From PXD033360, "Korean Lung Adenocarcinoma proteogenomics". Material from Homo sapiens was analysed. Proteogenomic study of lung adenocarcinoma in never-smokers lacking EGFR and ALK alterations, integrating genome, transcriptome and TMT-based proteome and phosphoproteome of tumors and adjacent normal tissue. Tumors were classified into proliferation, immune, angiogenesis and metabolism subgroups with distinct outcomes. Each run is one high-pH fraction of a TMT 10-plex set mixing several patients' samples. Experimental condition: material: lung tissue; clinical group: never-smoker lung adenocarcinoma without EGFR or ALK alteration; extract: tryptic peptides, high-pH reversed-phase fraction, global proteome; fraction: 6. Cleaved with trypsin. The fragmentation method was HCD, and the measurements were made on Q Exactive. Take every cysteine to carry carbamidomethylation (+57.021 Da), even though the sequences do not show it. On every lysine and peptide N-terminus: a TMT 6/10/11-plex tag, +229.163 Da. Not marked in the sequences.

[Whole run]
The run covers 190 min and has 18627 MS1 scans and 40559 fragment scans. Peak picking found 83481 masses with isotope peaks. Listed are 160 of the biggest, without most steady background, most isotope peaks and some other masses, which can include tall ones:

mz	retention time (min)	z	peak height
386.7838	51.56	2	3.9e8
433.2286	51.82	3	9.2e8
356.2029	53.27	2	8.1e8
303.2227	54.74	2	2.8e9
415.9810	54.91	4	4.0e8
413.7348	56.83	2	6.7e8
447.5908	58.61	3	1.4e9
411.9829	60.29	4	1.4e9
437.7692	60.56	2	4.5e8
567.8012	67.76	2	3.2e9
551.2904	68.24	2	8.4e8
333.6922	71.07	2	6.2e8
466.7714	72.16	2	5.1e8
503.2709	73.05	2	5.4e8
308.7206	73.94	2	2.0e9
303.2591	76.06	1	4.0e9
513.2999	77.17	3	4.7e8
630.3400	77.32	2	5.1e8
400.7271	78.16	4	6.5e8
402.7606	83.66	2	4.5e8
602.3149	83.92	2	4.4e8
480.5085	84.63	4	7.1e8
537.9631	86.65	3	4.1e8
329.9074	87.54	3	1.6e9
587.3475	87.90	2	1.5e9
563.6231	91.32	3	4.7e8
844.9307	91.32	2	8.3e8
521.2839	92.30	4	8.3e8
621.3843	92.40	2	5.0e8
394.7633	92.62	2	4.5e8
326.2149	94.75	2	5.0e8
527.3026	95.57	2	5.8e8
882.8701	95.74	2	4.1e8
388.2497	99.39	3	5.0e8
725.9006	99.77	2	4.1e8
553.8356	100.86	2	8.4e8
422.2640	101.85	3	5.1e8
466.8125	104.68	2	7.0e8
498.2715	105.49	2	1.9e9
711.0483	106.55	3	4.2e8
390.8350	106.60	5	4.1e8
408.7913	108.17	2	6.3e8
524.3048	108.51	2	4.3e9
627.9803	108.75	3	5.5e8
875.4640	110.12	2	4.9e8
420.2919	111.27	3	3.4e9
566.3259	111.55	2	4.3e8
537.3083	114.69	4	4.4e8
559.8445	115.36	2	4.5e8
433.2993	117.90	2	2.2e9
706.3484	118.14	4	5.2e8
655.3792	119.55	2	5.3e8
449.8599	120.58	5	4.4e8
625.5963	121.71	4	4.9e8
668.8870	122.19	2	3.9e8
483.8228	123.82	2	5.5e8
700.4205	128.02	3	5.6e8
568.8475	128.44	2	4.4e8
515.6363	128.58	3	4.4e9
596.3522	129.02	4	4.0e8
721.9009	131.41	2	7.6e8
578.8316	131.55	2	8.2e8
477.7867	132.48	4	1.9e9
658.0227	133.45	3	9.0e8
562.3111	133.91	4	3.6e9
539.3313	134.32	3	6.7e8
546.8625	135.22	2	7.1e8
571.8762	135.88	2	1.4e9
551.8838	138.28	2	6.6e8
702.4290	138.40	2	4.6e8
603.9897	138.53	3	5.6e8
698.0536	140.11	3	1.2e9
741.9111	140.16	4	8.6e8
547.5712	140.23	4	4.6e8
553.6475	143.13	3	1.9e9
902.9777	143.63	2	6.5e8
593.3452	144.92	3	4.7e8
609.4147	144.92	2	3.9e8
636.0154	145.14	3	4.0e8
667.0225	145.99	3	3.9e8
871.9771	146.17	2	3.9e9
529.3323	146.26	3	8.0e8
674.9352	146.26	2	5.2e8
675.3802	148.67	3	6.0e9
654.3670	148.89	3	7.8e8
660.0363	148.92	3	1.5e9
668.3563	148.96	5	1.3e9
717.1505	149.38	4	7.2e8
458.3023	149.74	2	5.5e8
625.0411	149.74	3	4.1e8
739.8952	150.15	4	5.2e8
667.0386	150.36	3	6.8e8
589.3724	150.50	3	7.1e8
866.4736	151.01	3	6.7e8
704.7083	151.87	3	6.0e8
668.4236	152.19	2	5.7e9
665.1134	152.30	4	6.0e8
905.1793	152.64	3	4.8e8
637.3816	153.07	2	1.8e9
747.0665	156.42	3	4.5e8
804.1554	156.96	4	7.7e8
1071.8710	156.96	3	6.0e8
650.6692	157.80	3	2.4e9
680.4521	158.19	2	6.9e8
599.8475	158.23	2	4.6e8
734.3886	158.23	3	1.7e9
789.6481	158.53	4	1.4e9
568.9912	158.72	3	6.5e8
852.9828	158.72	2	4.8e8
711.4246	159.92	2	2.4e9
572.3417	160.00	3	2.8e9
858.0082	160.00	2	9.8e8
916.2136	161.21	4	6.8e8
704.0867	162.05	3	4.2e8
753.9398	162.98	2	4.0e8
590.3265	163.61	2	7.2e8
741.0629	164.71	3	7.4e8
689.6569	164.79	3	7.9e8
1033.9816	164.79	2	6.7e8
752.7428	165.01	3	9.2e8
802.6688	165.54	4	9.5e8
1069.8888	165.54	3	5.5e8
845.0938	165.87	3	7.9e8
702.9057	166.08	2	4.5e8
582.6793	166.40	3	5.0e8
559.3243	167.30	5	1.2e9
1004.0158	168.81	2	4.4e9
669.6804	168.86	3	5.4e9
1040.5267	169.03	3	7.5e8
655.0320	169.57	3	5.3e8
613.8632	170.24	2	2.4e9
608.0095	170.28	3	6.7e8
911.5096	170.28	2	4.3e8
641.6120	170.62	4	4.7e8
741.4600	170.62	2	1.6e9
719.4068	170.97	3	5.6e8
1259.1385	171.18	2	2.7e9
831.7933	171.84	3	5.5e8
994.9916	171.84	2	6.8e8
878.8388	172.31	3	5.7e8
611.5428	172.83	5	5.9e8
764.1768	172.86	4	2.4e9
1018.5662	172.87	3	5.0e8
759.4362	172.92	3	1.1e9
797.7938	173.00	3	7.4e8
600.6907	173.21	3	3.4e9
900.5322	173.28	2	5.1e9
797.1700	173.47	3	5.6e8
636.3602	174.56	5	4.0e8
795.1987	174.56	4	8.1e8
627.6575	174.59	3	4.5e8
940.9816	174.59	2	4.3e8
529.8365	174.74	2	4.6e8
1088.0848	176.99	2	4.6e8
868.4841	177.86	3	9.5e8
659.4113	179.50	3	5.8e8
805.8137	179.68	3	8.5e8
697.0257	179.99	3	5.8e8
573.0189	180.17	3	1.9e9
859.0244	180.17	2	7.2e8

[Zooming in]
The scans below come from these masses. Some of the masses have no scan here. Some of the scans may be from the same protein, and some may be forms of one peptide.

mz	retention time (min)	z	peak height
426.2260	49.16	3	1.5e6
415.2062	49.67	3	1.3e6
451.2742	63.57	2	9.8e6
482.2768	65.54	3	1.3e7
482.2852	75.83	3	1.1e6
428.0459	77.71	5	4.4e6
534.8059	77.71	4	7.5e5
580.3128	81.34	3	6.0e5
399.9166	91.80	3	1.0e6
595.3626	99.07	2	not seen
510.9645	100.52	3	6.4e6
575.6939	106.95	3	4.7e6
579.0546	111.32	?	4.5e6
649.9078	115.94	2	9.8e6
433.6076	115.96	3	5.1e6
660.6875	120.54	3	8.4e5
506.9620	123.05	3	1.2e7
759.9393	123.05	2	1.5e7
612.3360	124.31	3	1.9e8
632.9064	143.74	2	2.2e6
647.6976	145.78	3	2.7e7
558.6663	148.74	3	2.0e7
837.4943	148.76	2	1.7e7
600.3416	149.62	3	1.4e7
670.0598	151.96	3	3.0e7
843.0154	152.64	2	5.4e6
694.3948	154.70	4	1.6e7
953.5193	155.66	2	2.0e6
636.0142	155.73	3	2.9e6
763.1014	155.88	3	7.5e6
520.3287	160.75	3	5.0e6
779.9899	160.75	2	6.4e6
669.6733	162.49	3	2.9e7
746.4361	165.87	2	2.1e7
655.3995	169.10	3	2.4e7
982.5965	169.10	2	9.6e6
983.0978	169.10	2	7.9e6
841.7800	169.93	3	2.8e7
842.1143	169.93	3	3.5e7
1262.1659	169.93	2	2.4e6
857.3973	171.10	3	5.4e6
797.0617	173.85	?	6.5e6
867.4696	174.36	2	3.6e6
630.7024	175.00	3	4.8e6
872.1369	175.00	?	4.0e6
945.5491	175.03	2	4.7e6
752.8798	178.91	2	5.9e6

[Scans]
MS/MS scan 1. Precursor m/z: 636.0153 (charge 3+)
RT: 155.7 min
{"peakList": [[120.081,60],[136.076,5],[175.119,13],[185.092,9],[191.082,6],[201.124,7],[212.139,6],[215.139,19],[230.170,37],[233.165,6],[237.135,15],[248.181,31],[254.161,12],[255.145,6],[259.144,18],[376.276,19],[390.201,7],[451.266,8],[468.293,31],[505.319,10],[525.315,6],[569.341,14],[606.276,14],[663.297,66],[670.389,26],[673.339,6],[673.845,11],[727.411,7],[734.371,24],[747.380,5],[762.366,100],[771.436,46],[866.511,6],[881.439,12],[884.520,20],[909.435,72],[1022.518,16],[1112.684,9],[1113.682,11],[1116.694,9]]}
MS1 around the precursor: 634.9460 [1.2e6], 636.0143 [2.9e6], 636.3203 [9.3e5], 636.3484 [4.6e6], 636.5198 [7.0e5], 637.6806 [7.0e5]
Sequence: CSEGVFLLTTTPRPV 99%
Source protein: Splicing factor, proline- and glutamine-rich (SFPQ, P23246)
Interpreted peaks: 762.366 = b(5)+; 909.435 = b(6)+; 663.297 = b(4)+; 120.081 = imm F; 771.436 = y(7)+; 230.170 = tag ion; 468.293 = y(4)+; 670.389 = y(6)+; 734.371 = a(5)+; 884.520 = y(8)+; 215.139 = y(2)+; 1022.518 = b(7)+; 569.341 = y(5)+; 606.276 = b(3)+; 254.161 = internal PR; 881.439 = a(6)+; 451.266 = y(4)-NH3+; 390.201 = b(1)+; 866.511 = y(8)-H2O+

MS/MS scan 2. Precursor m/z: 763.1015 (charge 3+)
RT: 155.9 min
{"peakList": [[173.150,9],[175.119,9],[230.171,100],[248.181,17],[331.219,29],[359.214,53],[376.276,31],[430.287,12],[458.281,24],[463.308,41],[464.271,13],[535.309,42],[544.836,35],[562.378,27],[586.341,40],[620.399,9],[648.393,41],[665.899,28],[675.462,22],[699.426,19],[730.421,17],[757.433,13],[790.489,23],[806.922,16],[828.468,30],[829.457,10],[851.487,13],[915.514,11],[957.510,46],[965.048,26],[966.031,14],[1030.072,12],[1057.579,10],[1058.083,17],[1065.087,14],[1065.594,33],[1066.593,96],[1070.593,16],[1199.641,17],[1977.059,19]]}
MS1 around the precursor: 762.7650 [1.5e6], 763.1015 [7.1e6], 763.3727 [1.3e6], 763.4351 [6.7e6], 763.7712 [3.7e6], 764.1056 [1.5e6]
Sequence: EVQLEELEAARDLVSK 99%
Source protein: Galactokinase (GALK1, P51570)
Interpreted peaks: 230.171 = tag ion; 359.214 = b(1)+; 957.510 = b(6)+; 463.308 = y(2)+; 586.341 = b(3)+; 544.836 = y(8)++; 376.276 = y(1)+; 828.468 = b(5)+; 331.219 = a(1)+; 665.899 = y(10)++; 562.378 = y(3)+; 965.048 = y(15)++; 458.281 = b(2)+; 790.489 = y(5)+; 675.462 = y(4)+; 699.426 = b(4)+; 1199.641 = b(8)+; 730.421 = y(11)++; 806.922 = b(12)++; 1070.593 = b(7)+; 757.433 = parent-NH3+++; 851.487 = y(13)++; 430.287 = a(2)+; 915.514 = y(14)++

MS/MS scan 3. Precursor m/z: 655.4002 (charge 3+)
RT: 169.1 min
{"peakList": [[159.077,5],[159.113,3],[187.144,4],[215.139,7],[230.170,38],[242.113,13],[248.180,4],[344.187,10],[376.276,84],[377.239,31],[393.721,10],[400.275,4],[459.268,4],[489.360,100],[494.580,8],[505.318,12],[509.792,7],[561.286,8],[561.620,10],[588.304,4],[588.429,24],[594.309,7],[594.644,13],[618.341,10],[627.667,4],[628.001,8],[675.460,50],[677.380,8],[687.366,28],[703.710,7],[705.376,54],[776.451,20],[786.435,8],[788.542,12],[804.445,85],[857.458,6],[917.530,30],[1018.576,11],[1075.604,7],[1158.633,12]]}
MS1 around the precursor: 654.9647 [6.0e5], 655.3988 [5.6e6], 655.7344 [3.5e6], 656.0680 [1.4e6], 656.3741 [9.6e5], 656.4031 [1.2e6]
Sequence: FPSGSVLTGTLSVLK 99%
Source protein: Tubulin-specific chaperone E (TBCE, Q15813)
Interpreted peaks: 489.360 = y(2)+; 804.445 = b(6)+; 376.276 = y(1)+; 705.376 = b(5)+; 675.460 = y(4)+; 230.170 = tag ion; 377.239 = b(1)+; 917.530 = b(7)+; 687.366 = b(5)-H2O+; 588.429 = y(3)+; 776.451 = a(6)+; 242.113 = internal PSG; 1158.633 = b(10)-H2O+; 788.542 = y(5)+; 1018.576 = b(8)+; 618.341 = b(4)+; 677.380 = a(5)+; 786.435 = b(6)-H2O+; 1075.604 = b(9)+; 215.139 = internal LT; 159.077 = internal TG; 187.144 = internal LT-CO

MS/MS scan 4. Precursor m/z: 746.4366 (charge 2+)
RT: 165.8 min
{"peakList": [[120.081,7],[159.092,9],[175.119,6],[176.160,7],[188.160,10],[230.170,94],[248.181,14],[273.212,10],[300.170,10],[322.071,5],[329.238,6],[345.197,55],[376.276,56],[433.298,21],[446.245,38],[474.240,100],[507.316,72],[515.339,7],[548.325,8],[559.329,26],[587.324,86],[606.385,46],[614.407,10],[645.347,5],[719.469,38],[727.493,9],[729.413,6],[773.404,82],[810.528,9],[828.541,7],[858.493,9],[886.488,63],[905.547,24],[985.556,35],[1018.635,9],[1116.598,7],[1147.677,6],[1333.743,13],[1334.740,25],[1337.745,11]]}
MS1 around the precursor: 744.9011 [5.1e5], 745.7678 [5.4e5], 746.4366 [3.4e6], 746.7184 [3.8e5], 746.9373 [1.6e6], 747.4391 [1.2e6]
Sequence: DELWLVMK 99%
Source protein: Serine/threonine-protein kinase OSR1 (OXSR1, O95747) (or a close relative)
Interpreted peaks: 474.240 = b(2)+; 230.170 = tag ion; 587.324 = b(3)+; 773.404 = b(4)+; 507.316 = y(2)+; 886.488 = b(5)+; 376.276 = y(1)+; 345.197 = b(1)+; 606.385 = y(3)+; 446.245 = a(2)+; 719.469 = y(4)+; 985.556 = b(6)+; 559.329 = a(3)+; 905.547 = y(5)+; 300.170 = internal LW; 858.493 = a(5)+; 159.092 = imm W; 1018.635 = y(6)+; 1116.598 = b(7)+; 1147.677 = y(7)+

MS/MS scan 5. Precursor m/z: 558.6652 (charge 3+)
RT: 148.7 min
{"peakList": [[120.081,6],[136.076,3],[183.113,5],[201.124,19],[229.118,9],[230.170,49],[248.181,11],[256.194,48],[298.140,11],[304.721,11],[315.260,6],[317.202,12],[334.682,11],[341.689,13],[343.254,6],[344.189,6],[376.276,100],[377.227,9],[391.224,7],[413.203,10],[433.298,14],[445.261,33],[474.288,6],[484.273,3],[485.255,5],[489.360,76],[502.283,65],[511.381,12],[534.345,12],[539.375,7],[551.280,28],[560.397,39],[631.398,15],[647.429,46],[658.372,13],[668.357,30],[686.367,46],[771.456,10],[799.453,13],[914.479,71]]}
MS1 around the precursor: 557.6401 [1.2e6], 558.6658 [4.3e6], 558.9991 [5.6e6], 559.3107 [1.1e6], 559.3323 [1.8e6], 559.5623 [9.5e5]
Sequence: SQGPSLDLSALK 99%
Source protein: Formin-like protein 1 (FMNL1, O95466)
Interpreted peaks: 376.276 = y(1)+; 489.360 = y(2)+; 914.479 = b(7)+; 502.283 = b(3)+; 230.170 = tag ion; 686.367 = b(5)+; 647.429 = y(4)+; 560.397 = y(3)+; 445.261 = b(2)+; 668.357 = b(5)-H2O+; 201.124 = internal SL; 658.372 = a(5)+; 799.453 = b(6)+; 317.202 = b(1)+; 771.456 = a(6)+; 413.203 = internal PSLD; 229.118 = internal LD; 474.288 = a(3)+; 485.255 = b(3)-NH3+; 183.113 = internal SL-H2O; 484.273 = b(3)-H2O+

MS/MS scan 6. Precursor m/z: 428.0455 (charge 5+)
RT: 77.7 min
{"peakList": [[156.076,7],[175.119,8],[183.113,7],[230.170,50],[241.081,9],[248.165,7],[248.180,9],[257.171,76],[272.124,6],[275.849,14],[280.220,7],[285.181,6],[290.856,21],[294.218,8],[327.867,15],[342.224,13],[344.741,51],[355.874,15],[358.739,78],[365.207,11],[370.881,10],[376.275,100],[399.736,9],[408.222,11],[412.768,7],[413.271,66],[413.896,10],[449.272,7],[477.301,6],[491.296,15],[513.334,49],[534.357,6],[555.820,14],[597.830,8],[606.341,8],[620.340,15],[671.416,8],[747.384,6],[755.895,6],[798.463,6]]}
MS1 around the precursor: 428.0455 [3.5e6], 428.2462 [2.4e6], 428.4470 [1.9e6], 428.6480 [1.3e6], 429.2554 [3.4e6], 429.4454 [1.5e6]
Sequence: KEHQEEVDGLHK 99%
Source protein: Keratin, type I cytoskeletal 20 (KRT20, P35900) (or a close relative)
Interpreted peaks: 376.275 = y(1)+; 358.739 = b(2)++; 257.171 = y(2)++; 230.170 = tag ion; 513.334 = y(2)+; 327.867 = b(4)+++; 620.340 = b(6)++; 491.296 = b(4)++; 555.820 = b(5)++; 342.224 = y(4)++; 370.881 = b(5)+++; 413.896 = b(6)+++; 399.736 = y(5)++; 294.218 = b(1)++; 449.272 = y(6)++; 285.181 = b(3)+++; 755.895 = b(9)++; 798.463 = y(5)+; 272.124 = internal VDG; 747.384 = b(9)-NH3++

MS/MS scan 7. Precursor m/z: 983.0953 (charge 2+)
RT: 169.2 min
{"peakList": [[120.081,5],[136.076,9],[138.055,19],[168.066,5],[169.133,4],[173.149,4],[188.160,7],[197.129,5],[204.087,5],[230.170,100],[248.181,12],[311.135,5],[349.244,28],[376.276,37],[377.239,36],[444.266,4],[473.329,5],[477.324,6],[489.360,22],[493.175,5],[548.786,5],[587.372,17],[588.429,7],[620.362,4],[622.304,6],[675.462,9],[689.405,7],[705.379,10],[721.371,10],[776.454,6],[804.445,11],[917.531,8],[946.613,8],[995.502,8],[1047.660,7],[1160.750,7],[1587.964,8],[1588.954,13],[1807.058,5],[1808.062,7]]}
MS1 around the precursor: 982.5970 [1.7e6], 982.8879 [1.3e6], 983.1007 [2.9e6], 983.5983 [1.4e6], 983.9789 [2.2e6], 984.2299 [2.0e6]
Sequence: FPSGSVLTGTLSVLK with an M+1 precursor 99%
Source protein: Tubulin-specific chaperone E (TBCE, Q15813)
Interpreted peaks: 230.170 = tag ion; 376.276 = y(1)+; 377.239 = b(1)+; 349.244 = a(1)+; 489.360 = y(2)+; 1588.954 = y(14)+ M+1; 804.445 = b(6)+; 705.379 = b(5)+; 675.462 = y(4)+; 1587.964 = y(14)+; 946.613 = y(7)+; 917.531 = b(7)+; 1047.660 = y(8)+; 588.429 = y(3)+; 1160.750 = y(9)+; 776.454 = a(6)+; 120.081 = imm F

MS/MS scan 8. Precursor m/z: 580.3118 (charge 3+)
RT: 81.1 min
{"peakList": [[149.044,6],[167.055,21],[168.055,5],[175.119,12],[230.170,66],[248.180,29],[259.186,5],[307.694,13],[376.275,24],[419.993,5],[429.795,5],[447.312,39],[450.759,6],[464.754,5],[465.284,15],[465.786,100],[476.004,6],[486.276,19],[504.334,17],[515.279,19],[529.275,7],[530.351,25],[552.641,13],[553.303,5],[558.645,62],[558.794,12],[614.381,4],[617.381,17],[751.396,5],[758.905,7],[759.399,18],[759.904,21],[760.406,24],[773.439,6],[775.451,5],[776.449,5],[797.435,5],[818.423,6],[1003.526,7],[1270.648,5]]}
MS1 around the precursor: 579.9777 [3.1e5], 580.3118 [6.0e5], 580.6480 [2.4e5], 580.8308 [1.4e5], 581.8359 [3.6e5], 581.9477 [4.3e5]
Sequence: LRDAENESM(+15.99)AK with an M+1 precursor 75%
Source protein: Formin-like protein 1 (FMNL1, O95466), if the peptide is right
Interpreted peaks: 230.170 = tag ion; 558.645 = parent-CH4SO+++; 447.312 = y(2)+; 530.351 = y(3)-CH4SO+; 376.275 = y(1)+; 617.381 = y(4)-CH4SO+; 307.694 = b(3)++; 529.275 = b(7)++; 464.754 = b(6)++; 797.435 = b(5)-NH3+; 614.381 = b(3)+

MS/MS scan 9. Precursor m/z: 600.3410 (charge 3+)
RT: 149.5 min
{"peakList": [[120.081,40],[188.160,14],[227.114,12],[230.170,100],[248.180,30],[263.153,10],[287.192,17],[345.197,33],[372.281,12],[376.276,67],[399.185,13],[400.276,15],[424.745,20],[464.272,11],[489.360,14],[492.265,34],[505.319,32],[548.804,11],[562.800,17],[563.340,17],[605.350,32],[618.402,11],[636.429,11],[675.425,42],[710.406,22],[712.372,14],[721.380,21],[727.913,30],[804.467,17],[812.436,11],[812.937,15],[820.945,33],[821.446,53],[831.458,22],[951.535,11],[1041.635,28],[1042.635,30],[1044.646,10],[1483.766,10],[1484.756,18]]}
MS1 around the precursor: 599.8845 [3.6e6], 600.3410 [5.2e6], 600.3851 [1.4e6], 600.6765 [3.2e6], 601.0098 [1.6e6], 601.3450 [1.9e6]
Sequence: DFISRFEGLEK 99%
Source protein: Glutathione S-transferase Mu 4 (GSTM4, Q03013) (or a close relative)
Interpreted peaks: 230.170 = tag ion; 376.276 = y(1)+; 675.425 = y(4)+; 120.081 = imm F; 492.265 = b(2)+; 345.197 = b(1)+; 505.319 = y(2)+; 605.350 = b(3)+; 727.913 = y(10)++; 831.458 = b(5)-NH3+; 424.745 = b(5)++; 804.467 = y(5)+; 562.800 = b(7)++; 712.372 = b(10)++; 464.272 = a(2)+; 951.535 = y(6)+; 618.402 = y(3)+

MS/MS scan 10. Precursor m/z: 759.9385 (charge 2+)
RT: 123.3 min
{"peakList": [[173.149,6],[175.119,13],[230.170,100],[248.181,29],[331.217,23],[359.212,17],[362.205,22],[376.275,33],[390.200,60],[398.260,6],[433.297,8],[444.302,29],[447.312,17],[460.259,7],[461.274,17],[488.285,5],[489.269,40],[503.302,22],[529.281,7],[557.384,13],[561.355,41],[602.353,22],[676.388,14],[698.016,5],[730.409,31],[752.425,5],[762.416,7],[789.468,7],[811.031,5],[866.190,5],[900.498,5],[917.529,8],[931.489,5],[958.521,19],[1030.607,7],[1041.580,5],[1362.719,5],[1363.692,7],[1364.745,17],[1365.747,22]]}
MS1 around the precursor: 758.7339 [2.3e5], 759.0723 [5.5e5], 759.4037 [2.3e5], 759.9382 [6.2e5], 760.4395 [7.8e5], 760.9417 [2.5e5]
Sequence: CVLQIDNAK 99%
Source protein: Keratin, type I cytoskeletal 20 (KRT20, P35900) (or a close relative)
Interpreted peaks: 230.170 = tag ion; 390.200 = b(1)+; 561.355 = y(3)+; 489.269 = b(2)+; 376.275 = y(1)+; 730.409 = b(4)+; 602.353 = b(3)+; 362.205 = a(1)+; 958.521 = b(6)+; 461.274 = a(2)+; 447.312 = y(2)+; 676.388 = y(4)+; 917.529 = y(6)+; 789.468 = y(5)+; 1030.607 = y(7)+; 900.498 = y(6)-NH3+

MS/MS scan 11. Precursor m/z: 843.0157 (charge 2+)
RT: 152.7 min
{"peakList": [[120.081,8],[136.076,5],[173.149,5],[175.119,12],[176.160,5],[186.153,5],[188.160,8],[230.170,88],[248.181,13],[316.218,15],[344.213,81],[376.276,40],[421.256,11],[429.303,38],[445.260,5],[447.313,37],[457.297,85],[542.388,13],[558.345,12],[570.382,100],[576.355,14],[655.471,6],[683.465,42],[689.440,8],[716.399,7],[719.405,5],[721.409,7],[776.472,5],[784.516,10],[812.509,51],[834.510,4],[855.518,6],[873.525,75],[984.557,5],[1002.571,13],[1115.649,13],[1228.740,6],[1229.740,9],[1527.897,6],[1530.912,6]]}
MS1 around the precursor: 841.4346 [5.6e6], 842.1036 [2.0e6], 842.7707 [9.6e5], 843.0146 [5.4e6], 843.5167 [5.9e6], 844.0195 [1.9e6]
Sequence: NLLLEPSLEAK 99%
Source protein: Vacuolar protein sorting-associated protein 37A (VPS37A, Q8NEZ2)
Interpreted peaks: 570.382 = b(3)+; 230.170 = tag ion; 457.297 = b(2)+; 344.213 = b(1)+; 873.525 = y(6)+; 812.509 = b(5)+; 683.465 = b(4)+; 376.276 = y(1)+; 429.303 = a(2)+; 447.313 = y(2)+; 316.218 = a(1)+; 576.355 = y(3)+; 1115.649 = y(8)+; 542.388 = a(3)+; 1002.571 = y(7)+; 558.345 = y(3)-H2O+; 784.516 = a(5)+; 1229.740 = y(9)+ M+1; 689.440 = y(4)+; 1228.740 = y(9)+; 855.518 = y(6)-H2O+; 655.471 = a(4)+; 984.557 = y(7)-H2O+; 776.472 = y(5)+; 834.510 = parent-NH3++

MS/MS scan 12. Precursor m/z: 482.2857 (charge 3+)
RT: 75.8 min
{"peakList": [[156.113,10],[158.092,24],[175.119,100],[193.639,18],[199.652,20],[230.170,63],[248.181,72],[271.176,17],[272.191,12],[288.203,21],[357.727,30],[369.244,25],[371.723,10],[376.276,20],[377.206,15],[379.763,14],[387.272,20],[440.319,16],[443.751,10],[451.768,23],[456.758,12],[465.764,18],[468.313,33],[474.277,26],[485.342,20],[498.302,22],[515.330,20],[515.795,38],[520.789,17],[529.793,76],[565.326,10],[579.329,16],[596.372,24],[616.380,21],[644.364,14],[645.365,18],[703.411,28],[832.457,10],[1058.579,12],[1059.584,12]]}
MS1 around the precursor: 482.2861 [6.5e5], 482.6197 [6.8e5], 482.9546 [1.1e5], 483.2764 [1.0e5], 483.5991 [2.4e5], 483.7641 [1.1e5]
Sequence: RVQESTQVLR 99%
Source protein: Formin-like protein 1 (FMNL1, O95466) (or a close relative)
Interpreted peaks: 175.119 = y(1)+; 529.793 = b(7)++; 230.170 = tag ion; 468.313 = b(2)-NH3+; 703.411 = y(6)+; 158.092 = y(1)-NH3+; 596.372 = b(3)-NH3+; 498.302 = y(4)-NH3+; 288.203 = y(2)+; 616.380 = y(5)+; 485.342 = b(2)+; 387.272 = y(3)+; 515.330 = y(4)+; 465.764 = b(6)++; 193.639 = b(1)++; 271.176 = y(2)-NH3+; 520.789 = b(7)-H2O++; 579.329 = b(8)++; 1059.584 = y(9)+; 456.758 = b(6)-H2O++; 1058.579 = b(7)+; 371.723 = b(4)++; 832.457 = y(7)+

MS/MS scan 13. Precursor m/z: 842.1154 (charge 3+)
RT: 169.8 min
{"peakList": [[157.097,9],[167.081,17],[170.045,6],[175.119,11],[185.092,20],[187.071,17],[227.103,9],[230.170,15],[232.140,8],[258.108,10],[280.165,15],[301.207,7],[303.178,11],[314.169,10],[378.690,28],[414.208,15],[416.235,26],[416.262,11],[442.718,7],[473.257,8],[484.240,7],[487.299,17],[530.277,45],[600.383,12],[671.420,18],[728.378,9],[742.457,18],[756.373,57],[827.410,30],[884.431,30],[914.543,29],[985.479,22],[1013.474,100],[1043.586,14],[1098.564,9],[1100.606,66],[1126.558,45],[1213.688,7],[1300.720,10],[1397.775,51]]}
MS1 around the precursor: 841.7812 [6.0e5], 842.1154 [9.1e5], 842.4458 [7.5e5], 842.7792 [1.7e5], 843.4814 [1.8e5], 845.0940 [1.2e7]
Sequence: ADGGPEAGELPSIGEATAALALAGR with an M+1 precursor 99%
Source protein: Pleckstrin homology-like domain family B member 1 (PHLDB1, Q86UU1)
Interpreted peaks: 1013.474 = b(9)+; 1100.606 = y(12)+; 756.373 = b(6)+; 1397.775 = y(15)+; 530.277 = b(4)+; 1126.558 = b(10)+; 884.431 = b(8)+; 827.410 = b(7)+; 914.543 = y(10)+; 416.235 = b(2)+; 985.479 = a(9)+; 185.092 = internal PS; 671.420 = y(7)+; 742.457 = y(8)+; 187.071 = internal GE; 167.081 = internal PS-H2O; 487.299 = y(5)+; 230.170 = tag ion; 1043.586 = y(11)+; 600.383 = y(6)+; 175.119 = y(1)+; 416.262 = y(4)+; 303.178 = y(3)+; 258.108 = internal EAG; 1300.720 = y(14)+; 728.378 = a(6)+; 157.097 = internal PS-CO; 1098.564 = a(10)+; 227.103 = internal PE; 232.140 = y(2)+; 473.257 = b(3)+; 1213.688 = y(13)+; 301.207 = b(1)+; 484.240 = internal PSIGE

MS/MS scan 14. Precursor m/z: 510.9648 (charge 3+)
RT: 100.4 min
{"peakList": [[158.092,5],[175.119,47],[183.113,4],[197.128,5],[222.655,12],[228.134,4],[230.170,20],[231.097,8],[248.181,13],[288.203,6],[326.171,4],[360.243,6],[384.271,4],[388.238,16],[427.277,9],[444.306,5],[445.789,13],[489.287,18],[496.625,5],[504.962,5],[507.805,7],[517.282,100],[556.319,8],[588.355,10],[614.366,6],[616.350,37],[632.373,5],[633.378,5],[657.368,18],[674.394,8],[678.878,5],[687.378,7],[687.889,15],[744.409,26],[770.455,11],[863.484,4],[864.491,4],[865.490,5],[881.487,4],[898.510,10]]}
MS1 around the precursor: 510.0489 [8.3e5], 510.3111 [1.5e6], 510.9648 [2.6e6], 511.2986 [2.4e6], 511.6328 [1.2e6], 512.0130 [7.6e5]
Sequence: GTEVQLTELRR 99%
Source protein: Keratin, type I cytoskeletal 20 (KRT20, P35900) (or a close relative)
Interpreted peaks: 517.282 = b(3)+; 175.119 = y(1)+; 616.350 = b(4)+; 744.409 = b(5)+; 230.170 = tag ion; 489.287 = a(3)+; 657.368 = y(5)-NH3+; 388.238 = b(2)+; 222.655 = y(3)++; 770.455 = y(6)-NH3+; 588.355 = a(4)+; 898.510 = y(7)-NH3+; 427.277 = y(3)-NH3+; 674.394 = y(5)+; 231.097 = internal TE; 556.319 = y(4)-NH3+; 507.805 = y(8)++; 360.243 = a(2)+; 444.306 = y(3)+; 158.092 = y(1)-NH3+; 504.962 = parent-H2O+++; 228.134 = internal VQ

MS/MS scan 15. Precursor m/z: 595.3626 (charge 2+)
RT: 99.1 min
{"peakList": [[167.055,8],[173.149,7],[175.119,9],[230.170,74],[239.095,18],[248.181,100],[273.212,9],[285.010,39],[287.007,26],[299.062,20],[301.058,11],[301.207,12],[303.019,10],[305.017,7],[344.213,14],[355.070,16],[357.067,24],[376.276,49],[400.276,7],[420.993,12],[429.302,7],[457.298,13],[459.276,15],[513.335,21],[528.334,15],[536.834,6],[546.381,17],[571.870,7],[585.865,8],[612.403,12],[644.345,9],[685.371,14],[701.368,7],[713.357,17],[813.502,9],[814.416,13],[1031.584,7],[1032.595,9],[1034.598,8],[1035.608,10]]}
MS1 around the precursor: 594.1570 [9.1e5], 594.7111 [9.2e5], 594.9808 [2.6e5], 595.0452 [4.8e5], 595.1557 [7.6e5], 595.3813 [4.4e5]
Sequence: AVEDGIK 98%
Source protein: Calcium/calmodulin-dependent protein kinase type IV (CAMK4, Q16566)
Interpreted peaks: 230.170 = tag ion; 376.276 = y(1)+; 546.381 = y(3)+; 301.207 = b(1)+; 644.345 = b(4)+; 273.212 = a(1)+; 400.276 = b(2)+; 701.368 = b(5)+

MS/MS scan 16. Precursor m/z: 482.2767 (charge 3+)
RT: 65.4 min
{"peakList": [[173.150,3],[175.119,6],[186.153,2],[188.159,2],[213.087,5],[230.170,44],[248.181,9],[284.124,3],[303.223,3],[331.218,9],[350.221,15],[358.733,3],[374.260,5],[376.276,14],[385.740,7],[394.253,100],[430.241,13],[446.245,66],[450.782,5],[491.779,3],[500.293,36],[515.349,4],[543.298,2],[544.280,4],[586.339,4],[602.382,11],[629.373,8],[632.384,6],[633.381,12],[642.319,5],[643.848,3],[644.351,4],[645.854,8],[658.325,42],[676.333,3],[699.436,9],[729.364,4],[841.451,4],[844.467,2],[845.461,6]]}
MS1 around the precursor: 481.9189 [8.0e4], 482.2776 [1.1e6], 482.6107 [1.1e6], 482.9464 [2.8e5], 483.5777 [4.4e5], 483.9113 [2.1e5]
Sequence: TDPDAPSRK 99%
Source protein: Phosphatidylethanolamine-binding protein 1 (PEBP1, P30086)
Interpreted peaks: 394.253 = y(5)++; 446.245 = b(2)+; 230.170 = tag ion; 658.325 = b(4)+; 500.293 = y(7)++; 350.221 = y(4)-NH3++; 376.276 = y(1)+; 602.382 = y(3)-NH3+; 331.218 = b(1)+; 699.436 = y(4)-NH3+; 385.740 = y(5)-NH3++; 213.087 = internal DP; 729.364 = b(5)+; 515.349 = y(2)-NH3+; 358.733 = y(4)++; 303.223 = a(1)+; 491.779 = y(7)-NH3++; 284.124 = internal PDA; 543.298 = b(3)+

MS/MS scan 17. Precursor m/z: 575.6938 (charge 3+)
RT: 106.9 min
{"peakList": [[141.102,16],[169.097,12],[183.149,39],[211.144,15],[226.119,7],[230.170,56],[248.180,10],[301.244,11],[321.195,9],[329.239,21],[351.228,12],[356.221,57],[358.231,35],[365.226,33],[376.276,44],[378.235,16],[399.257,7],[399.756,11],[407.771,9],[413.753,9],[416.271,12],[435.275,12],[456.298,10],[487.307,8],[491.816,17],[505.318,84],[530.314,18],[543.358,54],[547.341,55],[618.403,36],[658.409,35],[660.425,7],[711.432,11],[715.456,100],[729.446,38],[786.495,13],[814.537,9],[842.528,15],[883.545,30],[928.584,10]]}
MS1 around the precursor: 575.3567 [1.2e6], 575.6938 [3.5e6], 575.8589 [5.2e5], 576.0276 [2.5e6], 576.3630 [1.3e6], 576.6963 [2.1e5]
Sequence: VVVVTDPALEPK 25%; alternatively VAAYDKLEK with an M+1 precursor 10%
More than one sequence is compatible with the scan.
Source protein: ATP-dependent RNA helicase homolog DQX1 (DQX1, Q8TE96), if the peptide is right
Interpreted peaks (first sequence): 715.456 = y(4)+; 230.170 = tag ion; 376.276 = y(1)+; 358.231 = y(4)++; 883.545 = y(6)+; 329.239 = b(1)+; 786.495 = y(5)+; 301.244 = a(1)+; 456.298 = y(2)-NH3+

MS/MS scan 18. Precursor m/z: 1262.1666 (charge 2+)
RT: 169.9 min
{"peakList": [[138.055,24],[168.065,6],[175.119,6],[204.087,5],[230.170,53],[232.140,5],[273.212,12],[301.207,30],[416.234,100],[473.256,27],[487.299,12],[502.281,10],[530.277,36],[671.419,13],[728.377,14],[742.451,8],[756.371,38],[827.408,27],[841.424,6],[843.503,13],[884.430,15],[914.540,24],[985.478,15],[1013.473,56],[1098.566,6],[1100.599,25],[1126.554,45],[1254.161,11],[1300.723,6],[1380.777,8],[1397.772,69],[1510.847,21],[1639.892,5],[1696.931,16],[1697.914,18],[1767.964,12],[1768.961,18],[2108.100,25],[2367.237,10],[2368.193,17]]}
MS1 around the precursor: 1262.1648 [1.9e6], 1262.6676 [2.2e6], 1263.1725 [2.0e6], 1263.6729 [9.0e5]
Sequence: ADGGPEAGELPSIGEATAALALAGR 99%
Source protein: Pleckstrin homology-like domain family B member 1 (PHLDB1, Q86UU1)
Interpreted peaks: 416.234 = b(2)+; 1397.772 = y(15)+; 1013.473 = b(9)+; 230.170 = tag ion; 1126.554 = b(10)+; 756.371 = b(6)+; 530.277 = b(4)+; 301.207 = b(1)+; 827.408 = b(7)+; 473.256 = b(3)+; 1100.599 = y(12)+; 914.540 = y(10)+; 1510.847 = y(16)+; 1768.961 = y(19)+ M+1; 1696.931 = y(18)+; 884.430 = b(8)+; 985.478 = a(9)+; 728.377 = a(6)+; 843.503 = y(9)+; 671.419 = y(7)+; 487.299 = y(5)+; 273.212 = a(1)+; 1767.964 = y(19)+; 502.281 = a(4)+; 742.451 = y(8)+; 175.119 = y(1)+; 1300.723 = y(14)+; 1098.566 = a(10)+; 232.140 = y(2)+; 1639.892 = y(17)+

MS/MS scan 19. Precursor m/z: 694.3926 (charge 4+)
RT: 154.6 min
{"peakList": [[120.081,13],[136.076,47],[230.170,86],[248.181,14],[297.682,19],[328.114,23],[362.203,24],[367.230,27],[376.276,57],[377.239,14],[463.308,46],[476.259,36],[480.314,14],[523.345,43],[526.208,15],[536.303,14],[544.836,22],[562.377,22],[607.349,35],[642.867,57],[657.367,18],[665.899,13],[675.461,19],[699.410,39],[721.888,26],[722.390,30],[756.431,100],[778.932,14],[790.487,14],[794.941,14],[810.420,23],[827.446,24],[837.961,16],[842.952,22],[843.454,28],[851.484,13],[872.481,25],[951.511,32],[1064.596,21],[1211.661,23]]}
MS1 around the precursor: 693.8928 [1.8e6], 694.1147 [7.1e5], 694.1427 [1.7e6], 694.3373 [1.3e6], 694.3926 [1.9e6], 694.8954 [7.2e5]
Sequence: ESLREVQLEELEAARDLVSK with an M+2 precursor 99%
Source protein: Galactokinase (GALK1, P51570)
Interpreted peaks: 230.170 = tag ion; 376.276 = y(1)+; 463.308 = y(2)+; 722.390 = b(10)++ M+1; 843.454 = b(12)++ M+1; 721.888 = b(10)++; 827.446 = b(5)-NH3+; 842.952 = b(12)++; 544.836 = y(8)++; 562.377 = y(3)+; 675.461 = y(4)+; 657.367 = b(9)++; 790.487 = y(5)+; 794.941 = y(12)++; 536.303 = b(7)++; 665.899 = y(10)++; 851.484 = y(13)++

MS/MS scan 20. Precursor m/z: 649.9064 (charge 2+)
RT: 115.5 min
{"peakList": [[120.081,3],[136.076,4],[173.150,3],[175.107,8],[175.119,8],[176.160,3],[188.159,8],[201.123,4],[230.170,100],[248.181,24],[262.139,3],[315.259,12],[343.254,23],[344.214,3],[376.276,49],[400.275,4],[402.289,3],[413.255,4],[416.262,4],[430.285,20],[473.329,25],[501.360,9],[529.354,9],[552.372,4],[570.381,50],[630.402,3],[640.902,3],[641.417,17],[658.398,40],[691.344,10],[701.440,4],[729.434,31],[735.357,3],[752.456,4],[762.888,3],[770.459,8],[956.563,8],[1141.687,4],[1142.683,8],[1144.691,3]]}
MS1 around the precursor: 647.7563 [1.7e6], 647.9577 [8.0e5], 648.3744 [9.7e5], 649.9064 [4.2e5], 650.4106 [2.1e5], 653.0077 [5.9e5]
Sequence: LSVEAPPK 99%
Source protein: IST1 homolog (IST1, P53990)
Interpreted peaks: 230.170 = tag ion; 570.381 = y(3)+; 376.276 = y(1)+; 658.398 = b(4)+; 729.434 = b(5)+; 473.329 = y(2)+; 343.254 = b(1)+; 430.285 = b(2)+; 641.417 = y(4)+; 315.259 = a(1)+; 501.360 = a(3)+; 529.354 = b(3)+; 770.459 = y(5)+; 956.563 = y(7)+; 701.440 = a(5)+; 752.456 = y(5)-H2O+; 552.372 = y(3)-H2O+; 640.902 = parent-H2O++; 402.289 = a(2)+; 630.402 = a(4)+

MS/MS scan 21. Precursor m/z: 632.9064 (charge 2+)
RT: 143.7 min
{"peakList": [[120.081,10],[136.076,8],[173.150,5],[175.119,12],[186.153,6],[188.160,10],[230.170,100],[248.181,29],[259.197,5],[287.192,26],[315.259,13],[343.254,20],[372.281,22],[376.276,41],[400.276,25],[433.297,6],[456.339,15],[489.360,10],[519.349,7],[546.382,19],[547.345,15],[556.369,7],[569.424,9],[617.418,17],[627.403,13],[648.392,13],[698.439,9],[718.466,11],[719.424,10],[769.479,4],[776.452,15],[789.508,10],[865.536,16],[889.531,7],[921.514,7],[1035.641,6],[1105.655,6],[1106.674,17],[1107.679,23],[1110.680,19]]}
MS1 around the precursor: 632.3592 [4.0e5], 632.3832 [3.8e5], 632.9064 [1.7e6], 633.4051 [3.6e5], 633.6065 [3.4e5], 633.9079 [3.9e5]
Sequence: GIFTAGLK 99%
Source protein: Isoform 3 of Phosphatidate cytidylyltransferase, mitochondrial (TAMM41, Q96BW9-3)
Interpreted peaks: 230.170 = tag ion; 376.276 = y(1)+; 287.192 = b(1)+; 400.276 = b(2)+; 372.281 = a(2)+; 546.382 = y(3)+; 617.418 = y(4)+; 865.536 = y(6)+; 776.452 = b(6)+; 547.345 = b(3)+; 648.392 = b(4)+; 718.466 = y(5)+; 489.360 = y(2)+; 120.081 = imm F; 719.424 = b(5)+; 889.531 = b(7)+; 519.349 = a(3)+; 259.197 = a(1)+

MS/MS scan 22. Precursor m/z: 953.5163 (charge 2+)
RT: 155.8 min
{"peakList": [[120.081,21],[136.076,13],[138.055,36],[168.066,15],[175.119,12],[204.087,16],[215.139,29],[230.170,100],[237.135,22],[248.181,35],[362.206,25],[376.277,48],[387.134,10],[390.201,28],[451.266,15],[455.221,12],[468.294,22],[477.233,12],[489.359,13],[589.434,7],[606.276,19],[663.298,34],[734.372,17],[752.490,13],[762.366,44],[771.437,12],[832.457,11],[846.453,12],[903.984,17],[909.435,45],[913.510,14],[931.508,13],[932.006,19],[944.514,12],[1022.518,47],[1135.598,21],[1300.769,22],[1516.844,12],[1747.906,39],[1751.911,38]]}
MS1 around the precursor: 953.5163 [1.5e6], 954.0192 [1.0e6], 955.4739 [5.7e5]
The same neutral mass as scan 1, in a different charge state and at about the same time. Recurring here: that scan's b(3)+, b(4)+, b(5)+, b(6)+, b(7)+, y(2)+, y(4)+ and y(7)+.
Sequence: CSEGVFLLTTTPRPV 99%
Source protein: Splicing factor, proline- and glutamine-rich (SFPQ, P23246)
Interpreted peaks: 230.170 = tag ion; 1022.518 = b(7)+; 909.435 = b(6)+; 762.366 = b(5)+; 663.298 = b(4)+; 215.139 = y(2)+; 390.201 = b(1)+; 362.206 = a(1)+; 468.294 = y(4)+; 1300.769 = y(12)+; 120.081 = imm F; 1135.598 = b(8)+; 606.276 = b(3)+; 734.372 = a(5)+; 451.266 = y(4)-NH3+; 771.437 = y(7)+; 477.233 = b(2)+; 944.514 = parent-H2O++; 846.453 = b(13)++; 1516.844 = y(14)+

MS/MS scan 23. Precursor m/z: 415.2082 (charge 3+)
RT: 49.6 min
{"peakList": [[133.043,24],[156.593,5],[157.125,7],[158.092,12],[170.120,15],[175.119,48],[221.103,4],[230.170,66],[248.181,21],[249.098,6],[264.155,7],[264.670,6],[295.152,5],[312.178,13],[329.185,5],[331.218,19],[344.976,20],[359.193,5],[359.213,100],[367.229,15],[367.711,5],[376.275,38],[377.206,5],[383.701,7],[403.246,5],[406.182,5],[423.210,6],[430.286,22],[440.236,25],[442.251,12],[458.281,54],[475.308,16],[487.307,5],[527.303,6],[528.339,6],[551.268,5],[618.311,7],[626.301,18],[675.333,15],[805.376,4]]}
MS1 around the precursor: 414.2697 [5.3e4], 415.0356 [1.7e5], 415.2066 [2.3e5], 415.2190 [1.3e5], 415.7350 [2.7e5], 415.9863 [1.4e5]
Sequence: EVCGEQHR 99%
Source protein: Formin-like protein 1 (FMNL1, O95466)
Interpreted peaks: 359.213 = b(1)+; 230.170 = tag ion; 458.281 = b(2)+; 175.119 = y(1)+; 440.236 = y(3)+; 133.043 = imm C(cam); 430.286 = a(2)+; 331.218 = a(1)+; 626.301 = y(5)+; 675.333 = b(4)+; 312.178 = y(2)+; 158.092 = y(1)-NH3+; 618.311 = b(3)+; 423.210 = y(3)-NH3+; 156.593 = y(2)++; 295.152 = y(2)-NH3+; 551.268 = y(4)-H2O+

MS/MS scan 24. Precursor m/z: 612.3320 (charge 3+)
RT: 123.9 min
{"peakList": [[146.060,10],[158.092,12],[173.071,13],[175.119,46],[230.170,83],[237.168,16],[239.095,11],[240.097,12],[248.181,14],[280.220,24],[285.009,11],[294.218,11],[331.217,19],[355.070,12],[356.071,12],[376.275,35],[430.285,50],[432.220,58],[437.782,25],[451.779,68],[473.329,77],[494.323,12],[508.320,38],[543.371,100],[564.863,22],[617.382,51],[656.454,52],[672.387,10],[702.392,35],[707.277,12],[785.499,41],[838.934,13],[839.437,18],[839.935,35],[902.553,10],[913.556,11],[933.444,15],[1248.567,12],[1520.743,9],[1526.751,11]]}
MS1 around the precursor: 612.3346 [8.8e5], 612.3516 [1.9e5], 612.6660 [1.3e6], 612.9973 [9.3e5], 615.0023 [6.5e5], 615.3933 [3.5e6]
Sequence: KWELICDQER 99%
Source protein: Formin-like protein 1 (FMNL1, O95466) (or a close relative)
Interpreted peaks: 230.170 = tag ion; 451.779 = b(3)++; 432.220 = y(3)+; 175.119 = y(1)+; 508.320 = b(4)++; 702.392 = b(7)++; 564.863 = b(5)++; 933.444 = y(7)+; 158.092 = y(1)-NH3+; 1248.567 = y(9)+; 707.277 = y(5)+; 294.218 = b(1)++; 902.553 = b(3)+

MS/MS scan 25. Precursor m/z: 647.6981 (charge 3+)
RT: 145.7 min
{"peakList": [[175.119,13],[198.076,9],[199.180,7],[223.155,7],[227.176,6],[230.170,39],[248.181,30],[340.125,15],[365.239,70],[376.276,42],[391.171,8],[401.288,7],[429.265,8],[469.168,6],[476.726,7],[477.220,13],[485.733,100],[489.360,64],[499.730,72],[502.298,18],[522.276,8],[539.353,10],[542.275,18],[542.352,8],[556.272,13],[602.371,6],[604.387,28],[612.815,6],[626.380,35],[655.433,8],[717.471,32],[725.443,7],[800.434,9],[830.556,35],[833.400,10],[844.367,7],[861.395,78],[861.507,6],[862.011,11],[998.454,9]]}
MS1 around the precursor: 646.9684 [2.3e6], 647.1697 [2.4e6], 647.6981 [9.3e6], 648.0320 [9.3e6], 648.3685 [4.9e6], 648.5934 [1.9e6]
Sequence: QN(-17.03)NEYHILLDIK 25%; alternatively QNN(-17.03)EYHILLDIK 25%; alternatively Q(-17.03)NNEYHILLDIK 20%
Too few site-determining ions to place the modification firmly.
Source protein: Keratin, type I cytoskeletal 20 (KRT20, P35900) (or a close relative), if the peptide is right
Interpreted peaks (first sequence): 861.395 = b(5)+; 499.730 = b(6)++; 489.360 = y(2)+; 376.276 = y(1)+; 230.170 = tag ion; 830.556 = y(5)+; 717.471 = y(4)+; 604.387 = y(3)+; 556.272 = b(7)++; 833.400 = a(5)+; 998.454 = b(6)+; 844.367 = b(5)-NH3+; 199.180 = internal IL-CO; 227.176 = internal IL; 612.815 = b(8)++

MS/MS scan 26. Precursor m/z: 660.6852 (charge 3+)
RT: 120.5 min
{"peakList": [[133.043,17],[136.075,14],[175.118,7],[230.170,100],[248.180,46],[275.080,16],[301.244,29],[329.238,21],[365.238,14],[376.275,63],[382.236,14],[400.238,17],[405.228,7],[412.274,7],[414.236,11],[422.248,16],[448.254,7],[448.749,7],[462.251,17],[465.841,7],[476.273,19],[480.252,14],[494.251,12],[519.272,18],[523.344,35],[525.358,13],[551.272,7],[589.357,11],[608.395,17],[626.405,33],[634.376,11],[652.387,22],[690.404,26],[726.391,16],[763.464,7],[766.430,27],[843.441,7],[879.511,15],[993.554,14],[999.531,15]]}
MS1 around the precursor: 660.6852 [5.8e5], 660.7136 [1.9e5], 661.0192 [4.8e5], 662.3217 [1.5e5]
Sequence: VM(+15.99)ITHCNLNEFK 99%
Source protein: N-acetylgalactosaminyltransferase 7 (GALNT7, Q86SF2)
Interpreted peaks: 230.170 = tag ion; 376.275 = y(1)+; 523.344 = y(2)+; 626.405 = b(4)-CH4SO+; 301.244 = a(1)+; 766.430 = y(4)+; 690.404 = b(4)+; 652.387 = y(3)+; 329.238 = b(1)+; 476.273 = b(2)+; 133.043 = imm C(cam); 275.080 = internal CN; 879.511 = y(5)+; 993.554 = y(6)+; 525.358 = b(3)-CH4SO+; 494.251 = b(6)++; 414.236 = b(5)++; 634.376 = y(3)-H2O+; 589.357 = b(3)+; 551.272 = b(7)++; 412.274 = b(2)-CH4SO+; 763.464 = b(5)-CH4SO+; 405.228 = b(5)-H2O++

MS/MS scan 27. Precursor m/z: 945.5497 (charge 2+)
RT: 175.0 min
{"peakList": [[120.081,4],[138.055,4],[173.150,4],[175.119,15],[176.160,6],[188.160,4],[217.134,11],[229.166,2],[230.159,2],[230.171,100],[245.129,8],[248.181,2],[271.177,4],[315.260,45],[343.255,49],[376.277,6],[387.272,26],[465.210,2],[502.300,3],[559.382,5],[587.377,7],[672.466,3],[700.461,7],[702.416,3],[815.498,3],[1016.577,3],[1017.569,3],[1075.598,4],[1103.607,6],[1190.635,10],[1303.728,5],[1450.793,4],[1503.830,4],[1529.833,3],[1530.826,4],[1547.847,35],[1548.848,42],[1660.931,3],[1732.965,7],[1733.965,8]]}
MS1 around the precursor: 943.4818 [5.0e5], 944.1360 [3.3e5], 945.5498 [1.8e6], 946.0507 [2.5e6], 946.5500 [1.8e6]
Sequence: LPFLSSSNLSLDVLR 99%
Source protein: Proteasome maturation protein (POMP, Q9Y244)
Interpreted peaks: 230.171 = tag ion; 343.255 = b(1)+; 315.260 = a(1)+; 1548.848 = y(14)+ M+1; 1547.847 = y(14)+; 387.272 = y(3)+; 175.119 = y(1)+; 217.134 = internal PF-CO; 1190.635 = y(11)+; 245.129 = internal PF; 587.377 = b(3)+; 700.461 = b(4)+; 1103.607 = y(10)+; 1303.728 = y(12)+; 559.382 = a(3)+; 1530.826 = y(14)-NH3+; 120.081 = imm F; 1503.830 = b(12)+; 271.177 = y(2)-NH3+; 1075.598 = b(8)+; 1450.793 = y(13)+; 1529.833 = y(14)-H2O+; 502.300 = y(4)+; 702.416 = y(6)+; 815.498 = y(7)+; 672.466 = a(4)+; 1016.577 = y(9)+

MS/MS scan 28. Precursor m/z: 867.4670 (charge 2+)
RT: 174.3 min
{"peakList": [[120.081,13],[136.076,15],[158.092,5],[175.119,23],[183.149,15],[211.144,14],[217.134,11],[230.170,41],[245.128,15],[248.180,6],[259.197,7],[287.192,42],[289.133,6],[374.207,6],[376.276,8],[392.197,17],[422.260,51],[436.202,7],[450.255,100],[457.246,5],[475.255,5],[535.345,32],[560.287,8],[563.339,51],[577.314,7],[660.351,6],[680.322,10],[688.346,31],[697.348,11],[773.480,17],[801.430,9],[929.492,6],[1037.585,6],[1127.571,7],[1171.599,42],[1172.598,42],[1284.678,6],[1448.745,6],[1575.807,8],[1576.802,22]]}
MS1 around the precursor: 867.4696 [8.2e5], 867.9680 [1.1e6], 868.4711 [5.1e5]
Sequence: GYIPIYTPFFMR 99%
Source protein: Serine--tRNA ligase, cytoplasmic (SARS1, P49591)
Interpreted peaks: 450.255 = b(2)+; 422.260 = a(2)+; 563.339 = b(3)+; 287.192 = b(1)+; 1172.598 = y(9)+ M+1; 1171.599 = y(9)+; 230.170 = tag ion; 535.345 = a(3)+; 175.119 = y(1)+; 392.197 = internal PFF; 773.480 = b(5)+; 245.128 = internal PF; 136.076 = imm Y; 183.149 = internal IP-CO; 211.144 = internal IP; 120.081 = imm F; 217.134 = internal PF-CO; 697.348 = y(5)+; 680.322 = y(5)-NH3+; 259.197 = a(1)+; 436.202 = y(3)-NH3+; 289.133 = y(2)-NH3+; 374.207 = internal YIP; 1037.585 = b(7)+; 1284.678 = y(10)+; 158.092 = y(1)-NH3+; 475.255 = internal PIYT

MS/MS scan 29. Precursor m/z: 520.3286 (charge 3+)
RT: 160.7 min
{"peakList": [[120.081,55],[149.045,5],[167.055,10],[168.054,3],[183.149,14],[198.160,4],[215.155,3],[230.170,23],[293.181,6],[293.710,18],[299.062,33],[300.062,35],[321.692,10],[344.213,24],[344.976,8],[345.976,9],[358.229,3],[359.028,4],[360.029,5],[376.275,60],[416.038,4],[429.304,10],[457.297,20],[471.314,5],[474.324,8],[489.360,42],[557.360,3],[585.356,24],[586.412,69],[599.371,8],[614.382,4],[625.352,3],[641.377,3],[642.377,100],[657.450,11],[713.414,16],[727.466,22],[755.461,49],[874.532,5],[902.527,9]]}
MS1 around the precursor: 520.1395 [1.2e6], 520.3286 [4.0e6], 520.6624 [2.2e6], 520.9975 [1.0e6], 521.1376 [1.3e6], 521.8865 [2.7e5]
Sequence: NIQGLFAPLK 99%
Source protein: Proteasome maturation protein (POMP, Q9Y244)
Interpreted peaks: 642.377 = b(4)+; 586.412 = y(3)+; 376.275 = y(1)+; 120.081 = imm F; 755.461 = b(5)+; 489.360 = y(2)+; 585.356 = b(3)+; 344.213 = b(1)+; 230.170 = tag ion; 727.466 = a(5)+; 457.297 = b(2)+; 293.710 = y(3)++; 657.450 = y(4)+; 429.304 = a(2)+; 902.527 = b(6)+; 874.532 = a(6)+; 614.382 = a(4)+; 625.352 = b(4)-NH3+; 557.360 = a(3)+

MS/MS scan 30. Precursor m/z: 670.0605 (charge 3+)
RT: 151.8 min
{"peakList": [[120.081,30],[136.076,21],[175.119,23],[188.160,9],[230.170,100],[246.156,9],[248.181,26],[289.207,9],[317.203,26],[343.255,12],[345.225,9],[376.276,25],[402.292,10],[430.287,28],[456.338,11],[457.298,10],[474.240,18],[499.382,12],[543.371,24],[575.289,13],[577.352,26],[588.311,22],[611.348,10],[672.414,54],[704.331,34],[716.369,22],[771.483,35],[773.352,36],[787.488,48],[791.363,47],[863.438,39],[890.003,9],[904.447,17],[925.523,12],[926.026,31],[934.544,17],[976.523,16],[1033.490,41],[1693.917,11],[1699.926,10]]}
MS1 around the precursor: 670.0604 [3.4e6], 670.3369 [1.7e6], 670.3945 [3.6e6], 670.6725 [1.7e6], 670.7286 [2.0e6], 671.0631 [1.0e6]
Sequence: SLIEVYMRPLSNK 99%
Source protein: Alpha-N-acetylgalactosaminidase (NAGA, P17050)
Interpreted peaks: 230.170 = tag ion; 672.414 = b(4)+; 787.488 = y(5)+; 771.483 = b(5)+; 430.287 = b(2)+; 577.352 = y(3)+; 317.203 = b(1)+; 376.276 = y(1)+; 543.371 = b(3)+; 136.076 = imm Y; 934.544 = b(6)+; 611.348 = b(8)++; 402.292 = a(2)+; 289.207 = a(1)+
Probable co-eluting peptide: EDTESLEIFQNEVAR/3 at m/z 670.34, with 175.119 = y(1)+; 246.156 = y(2)+; 345.225 = y(3)+; 474.240 = b(2)+; 575.289 = b(3)+; 588.311 = y(5)+; 704.331 = b(4)+; 716.369 = y(6)+; 791.363 = b(5)+; 863.438 = y(7)+; 904.447 = b(6)+; 976.523 = y(8)+; 1033.490 = b(7)+

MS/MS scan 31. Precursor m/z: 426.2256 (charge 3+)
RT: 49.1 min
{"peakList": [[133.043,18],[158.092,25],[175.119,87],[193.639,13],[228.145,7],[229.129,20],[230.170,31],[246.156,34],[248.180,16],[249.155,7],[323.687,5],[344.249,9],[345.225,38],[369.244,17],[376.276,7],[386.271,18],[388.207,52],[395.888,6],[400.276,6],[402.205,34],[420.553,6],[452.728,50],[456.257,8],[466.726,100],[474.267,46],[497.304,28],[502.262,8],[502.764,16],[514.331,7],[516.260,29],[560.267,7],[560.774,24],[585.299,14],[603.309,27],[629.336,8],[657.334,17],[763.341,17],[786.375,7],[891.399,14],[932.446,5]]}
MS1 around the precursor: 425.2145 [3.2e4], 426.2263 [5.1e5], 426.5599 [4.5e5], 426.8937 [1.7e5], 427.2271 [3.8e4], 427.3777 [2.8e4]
Sequence: RQCEEVAR 99%
Source protein: Galactokinase (GALK1, P51570)
Interpreted peaks: 466.726 = b(5)++; 175.119 = y(1)+; 474.267 = y(4)+; 345.225 = y(3)+; 246.156 = y(2)+; 402.205 = b(4)++; 230.170 = tag ion; 516.260 = b(6)++; 497.304 = b(2)-NH3+; 603.309 = y(5)+; 158.092 = y(1)-NH3+; 229.129 = y(2)-NH3+; 386.271 = b(1)+; 133.043 = imm C(cam); 763.341 = y(6)+; 657.334 = b(3)-NH3+; 585.299 = y(5)-H2O+; 891.399 = y(7)+; 193.639 = b(1)++; 456.257 = y(4)-H2O+; 786.375 = b(4)-NH3+; 514.331 = b(2)+; 249.155 = b(2)-NH3++; 228.145 = y(2)-H2O+; 420.553 = parent-NH3+++; 932.446 = b(5)+

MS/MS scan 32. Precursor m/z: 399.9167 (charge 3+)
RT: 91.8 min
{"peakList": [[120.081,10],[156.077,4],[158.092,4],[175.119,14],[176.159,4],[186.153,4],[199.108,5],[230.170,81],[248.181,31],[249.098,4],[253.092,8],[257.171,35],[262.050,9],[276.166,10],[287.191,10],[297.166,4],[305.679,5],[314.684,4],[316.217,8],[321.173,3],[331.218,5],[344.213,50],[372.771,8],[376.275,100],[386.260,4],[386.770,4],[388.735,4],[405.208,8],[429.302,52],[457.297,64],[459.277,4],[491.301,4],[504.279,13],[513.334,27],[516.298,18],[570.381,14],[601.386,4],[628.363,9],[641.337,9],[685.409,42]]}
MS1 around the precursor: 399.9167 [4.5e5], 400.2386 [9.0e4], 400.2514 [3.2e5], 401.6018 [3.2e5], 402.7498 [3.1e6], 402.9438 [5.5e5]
Sequence: GGILDHK 99%
Source protein: Mannosyl-oligosaccharide 1,2-alpha-mannosidase IC (MAN1C1, Q9NR34)
Interpreted peaks: 376.275 = y(1)+; 230.170 = tag ion; 457.297 = b(3)+; 429.302 = a(3)+; 344.213 = b(2)+; 685.409 = b(5)+; 257.171 = y(2)++; 513.334 = y(2)+; 570.381 = b(4)+; 287.191 = b(1)+; 628.363 = y(3)+; 316.217 = a(2)+; 253.092 = internal DH; 305.679 = y(3)-H2O++; 314.684 = y(3)++

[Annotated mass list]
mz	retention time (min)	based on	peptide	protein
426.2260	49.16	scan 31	RQCEEVAR	GALK1
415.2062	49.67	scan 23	EVCGEQHR	FMNL1
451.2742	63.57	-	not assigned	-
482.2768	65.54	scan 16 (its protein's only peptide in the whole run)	TDPDAPSRK	PEBP1 (rests on one peptide)
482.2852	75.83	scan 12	RVQESTQVLR	FMNL1 (or a close relative)
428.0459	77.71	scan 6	KEHQEEVDGLHK	KRT20 (or a close relative)
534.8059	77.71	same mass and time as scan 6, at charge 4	KEHQEEVDGLHK	KRT20 (or a close relative)
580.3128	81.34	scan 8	LRDAENESM(+15.99)AK with an M+1 precursor (uncertain)	FMNL1, if the peptide is right
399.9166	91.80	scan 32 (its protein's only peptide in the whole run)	GGILDHK	MAN1C1 (rests on one peptide)
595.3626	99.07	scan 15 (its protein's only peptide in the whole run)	AVEDGIK	CAMK4 (rests on one peptide)
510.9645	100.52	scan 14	GTEVQLTELRR	KRT20 (or a close relative)
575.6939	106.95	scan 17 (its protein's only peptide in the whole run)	VVVVTDPALEPK (only a guess)	DQX1, if the peptide is right (rests on one peptide)
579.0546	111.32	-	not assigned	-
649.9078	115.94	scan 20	LSVEAPPK	IST1
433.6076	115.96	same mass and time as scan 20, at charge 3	LSVEAPPK	IST1
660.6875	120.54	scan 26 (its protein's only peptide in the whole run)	VM(+15.99)ITHCNLNEFK	GALNT7 (rests on one peptide)
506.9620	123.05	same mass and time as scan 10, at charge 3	CVLQIDNAK	KRT20 (or a close relative)
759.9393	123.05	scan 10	CVLQIDNAK	KRT20 (or a close relative)
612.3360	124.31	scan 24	KWELICDQER	FMNL1 (or a close relative)
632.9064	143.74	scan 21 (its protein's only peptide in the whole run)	GIFTAGLK	TAMM41 (rests on one peptide)
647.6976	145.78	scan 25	QN(-17.03)NEYHILLDIK (only a guess)	KRT20 (or a close relative), if the peptide is right
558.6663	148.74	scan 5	SQGPSLDLSALK	FMNL1
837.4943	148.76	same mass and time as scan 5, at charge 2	SQGPSLDLSALK	FMNL1
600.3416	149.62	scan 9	DFISRFEGLEK	GSTM4 (or a close relative)
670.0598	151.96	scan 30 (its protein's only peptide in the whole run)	SLIEVYMRPLSNK	NAGA (rests on one peptide)
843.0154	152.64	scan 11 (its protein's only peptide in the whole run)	NLLLEPSLEAK	VPS37A (rests on one peptide)
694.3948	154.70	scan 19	ESLREVQLEELEAARDLVSK with an M+2 precursor	GALK1
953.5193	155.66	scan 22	CSEGVFLLTTTPRPV	SFPQ
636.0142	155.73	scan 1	CSEGVFLLTTTPRPV	SFPQ
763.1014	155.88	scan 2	EVQLEELEAARDLVSK	GALK1
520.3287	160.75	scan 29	NIQGLFAPLK	POMP
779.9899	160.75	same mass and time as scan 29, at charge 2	NIQGLFAPLK	POMP
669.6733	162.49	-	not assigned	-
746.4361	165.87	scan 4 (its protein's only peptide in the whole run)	DELWLVMK	OXSR1 (or a close relative) (rests on one peptide)
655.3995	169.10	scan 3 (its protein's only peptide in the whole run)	FPSGSVLTGTLSVLK	TBCE (rests on one peptide)
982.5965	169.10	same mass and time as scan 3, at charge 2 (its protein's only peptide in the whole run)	FPSGSVLTGTLSVLK	TBCE (rests on one peptide)
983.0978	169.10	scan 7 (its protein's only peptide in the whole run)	FPSGSVLTGTLSVLK with an M+1 precursor	TBCE (rests on one peptide)
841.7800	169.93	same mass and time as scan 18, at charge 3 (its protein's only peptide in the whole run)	ADGGPEAGELPSIGEATAALALAGR	PHLDB1 (rests on one peptide)
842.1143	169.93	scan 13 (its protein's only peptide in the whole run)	ADGGPEAGELPSIGEATAALALAGR with an M+1 precursor	PHLDB1 (rests on one peptide)
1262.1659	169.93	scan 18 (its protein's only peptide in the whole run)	ADGGPEAGELPSIGEATAALALAGR	PHLDB1 (rests on one peptide)
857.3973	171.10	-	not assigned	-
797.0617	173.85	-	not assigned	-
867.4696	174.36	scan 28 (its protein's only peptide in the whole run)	GYIPIYTPFFMR	SARS1 (rests on one peptide)
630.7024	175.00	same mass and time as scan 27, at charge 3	LPFLSSSNLSLDVLR	POMP
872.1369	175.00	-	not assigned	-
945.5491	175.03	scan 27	LPFLSSSNLSLDVLR	POMP
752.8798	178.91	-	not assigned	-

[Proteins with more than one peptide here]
- Scans 2, 19 and 31: 3 peptides of Galactokinase (GALK1, P51570). These scans cover residues 241-248 and 253-272 of its 392 residues.
- Scans 5, 12, 23 and 24: 4 peptides of Formin-like protein 1 (FMNL1, O95466). These scans cover residues 64-73, 113-122, 298-305 and 685-696 of its 1100 residues. 2 of the peptides could also come from a close relative. Scan 8 may belong here too.
- Scans 6, 10 and 14: 3 peptides of Keratin, type I cytoskeletal 20 (KRT20, P35900). These scans cover residues 141-149, 206-217 and 281-291 of its 424 residues. Scan 25 may belong here too.
- Scans 27 and 29: 2 peptides of Proteasome maturation protein (POMP, Q9Y244). These scans cover residues 69-78 and 92-106 of its 141 residues.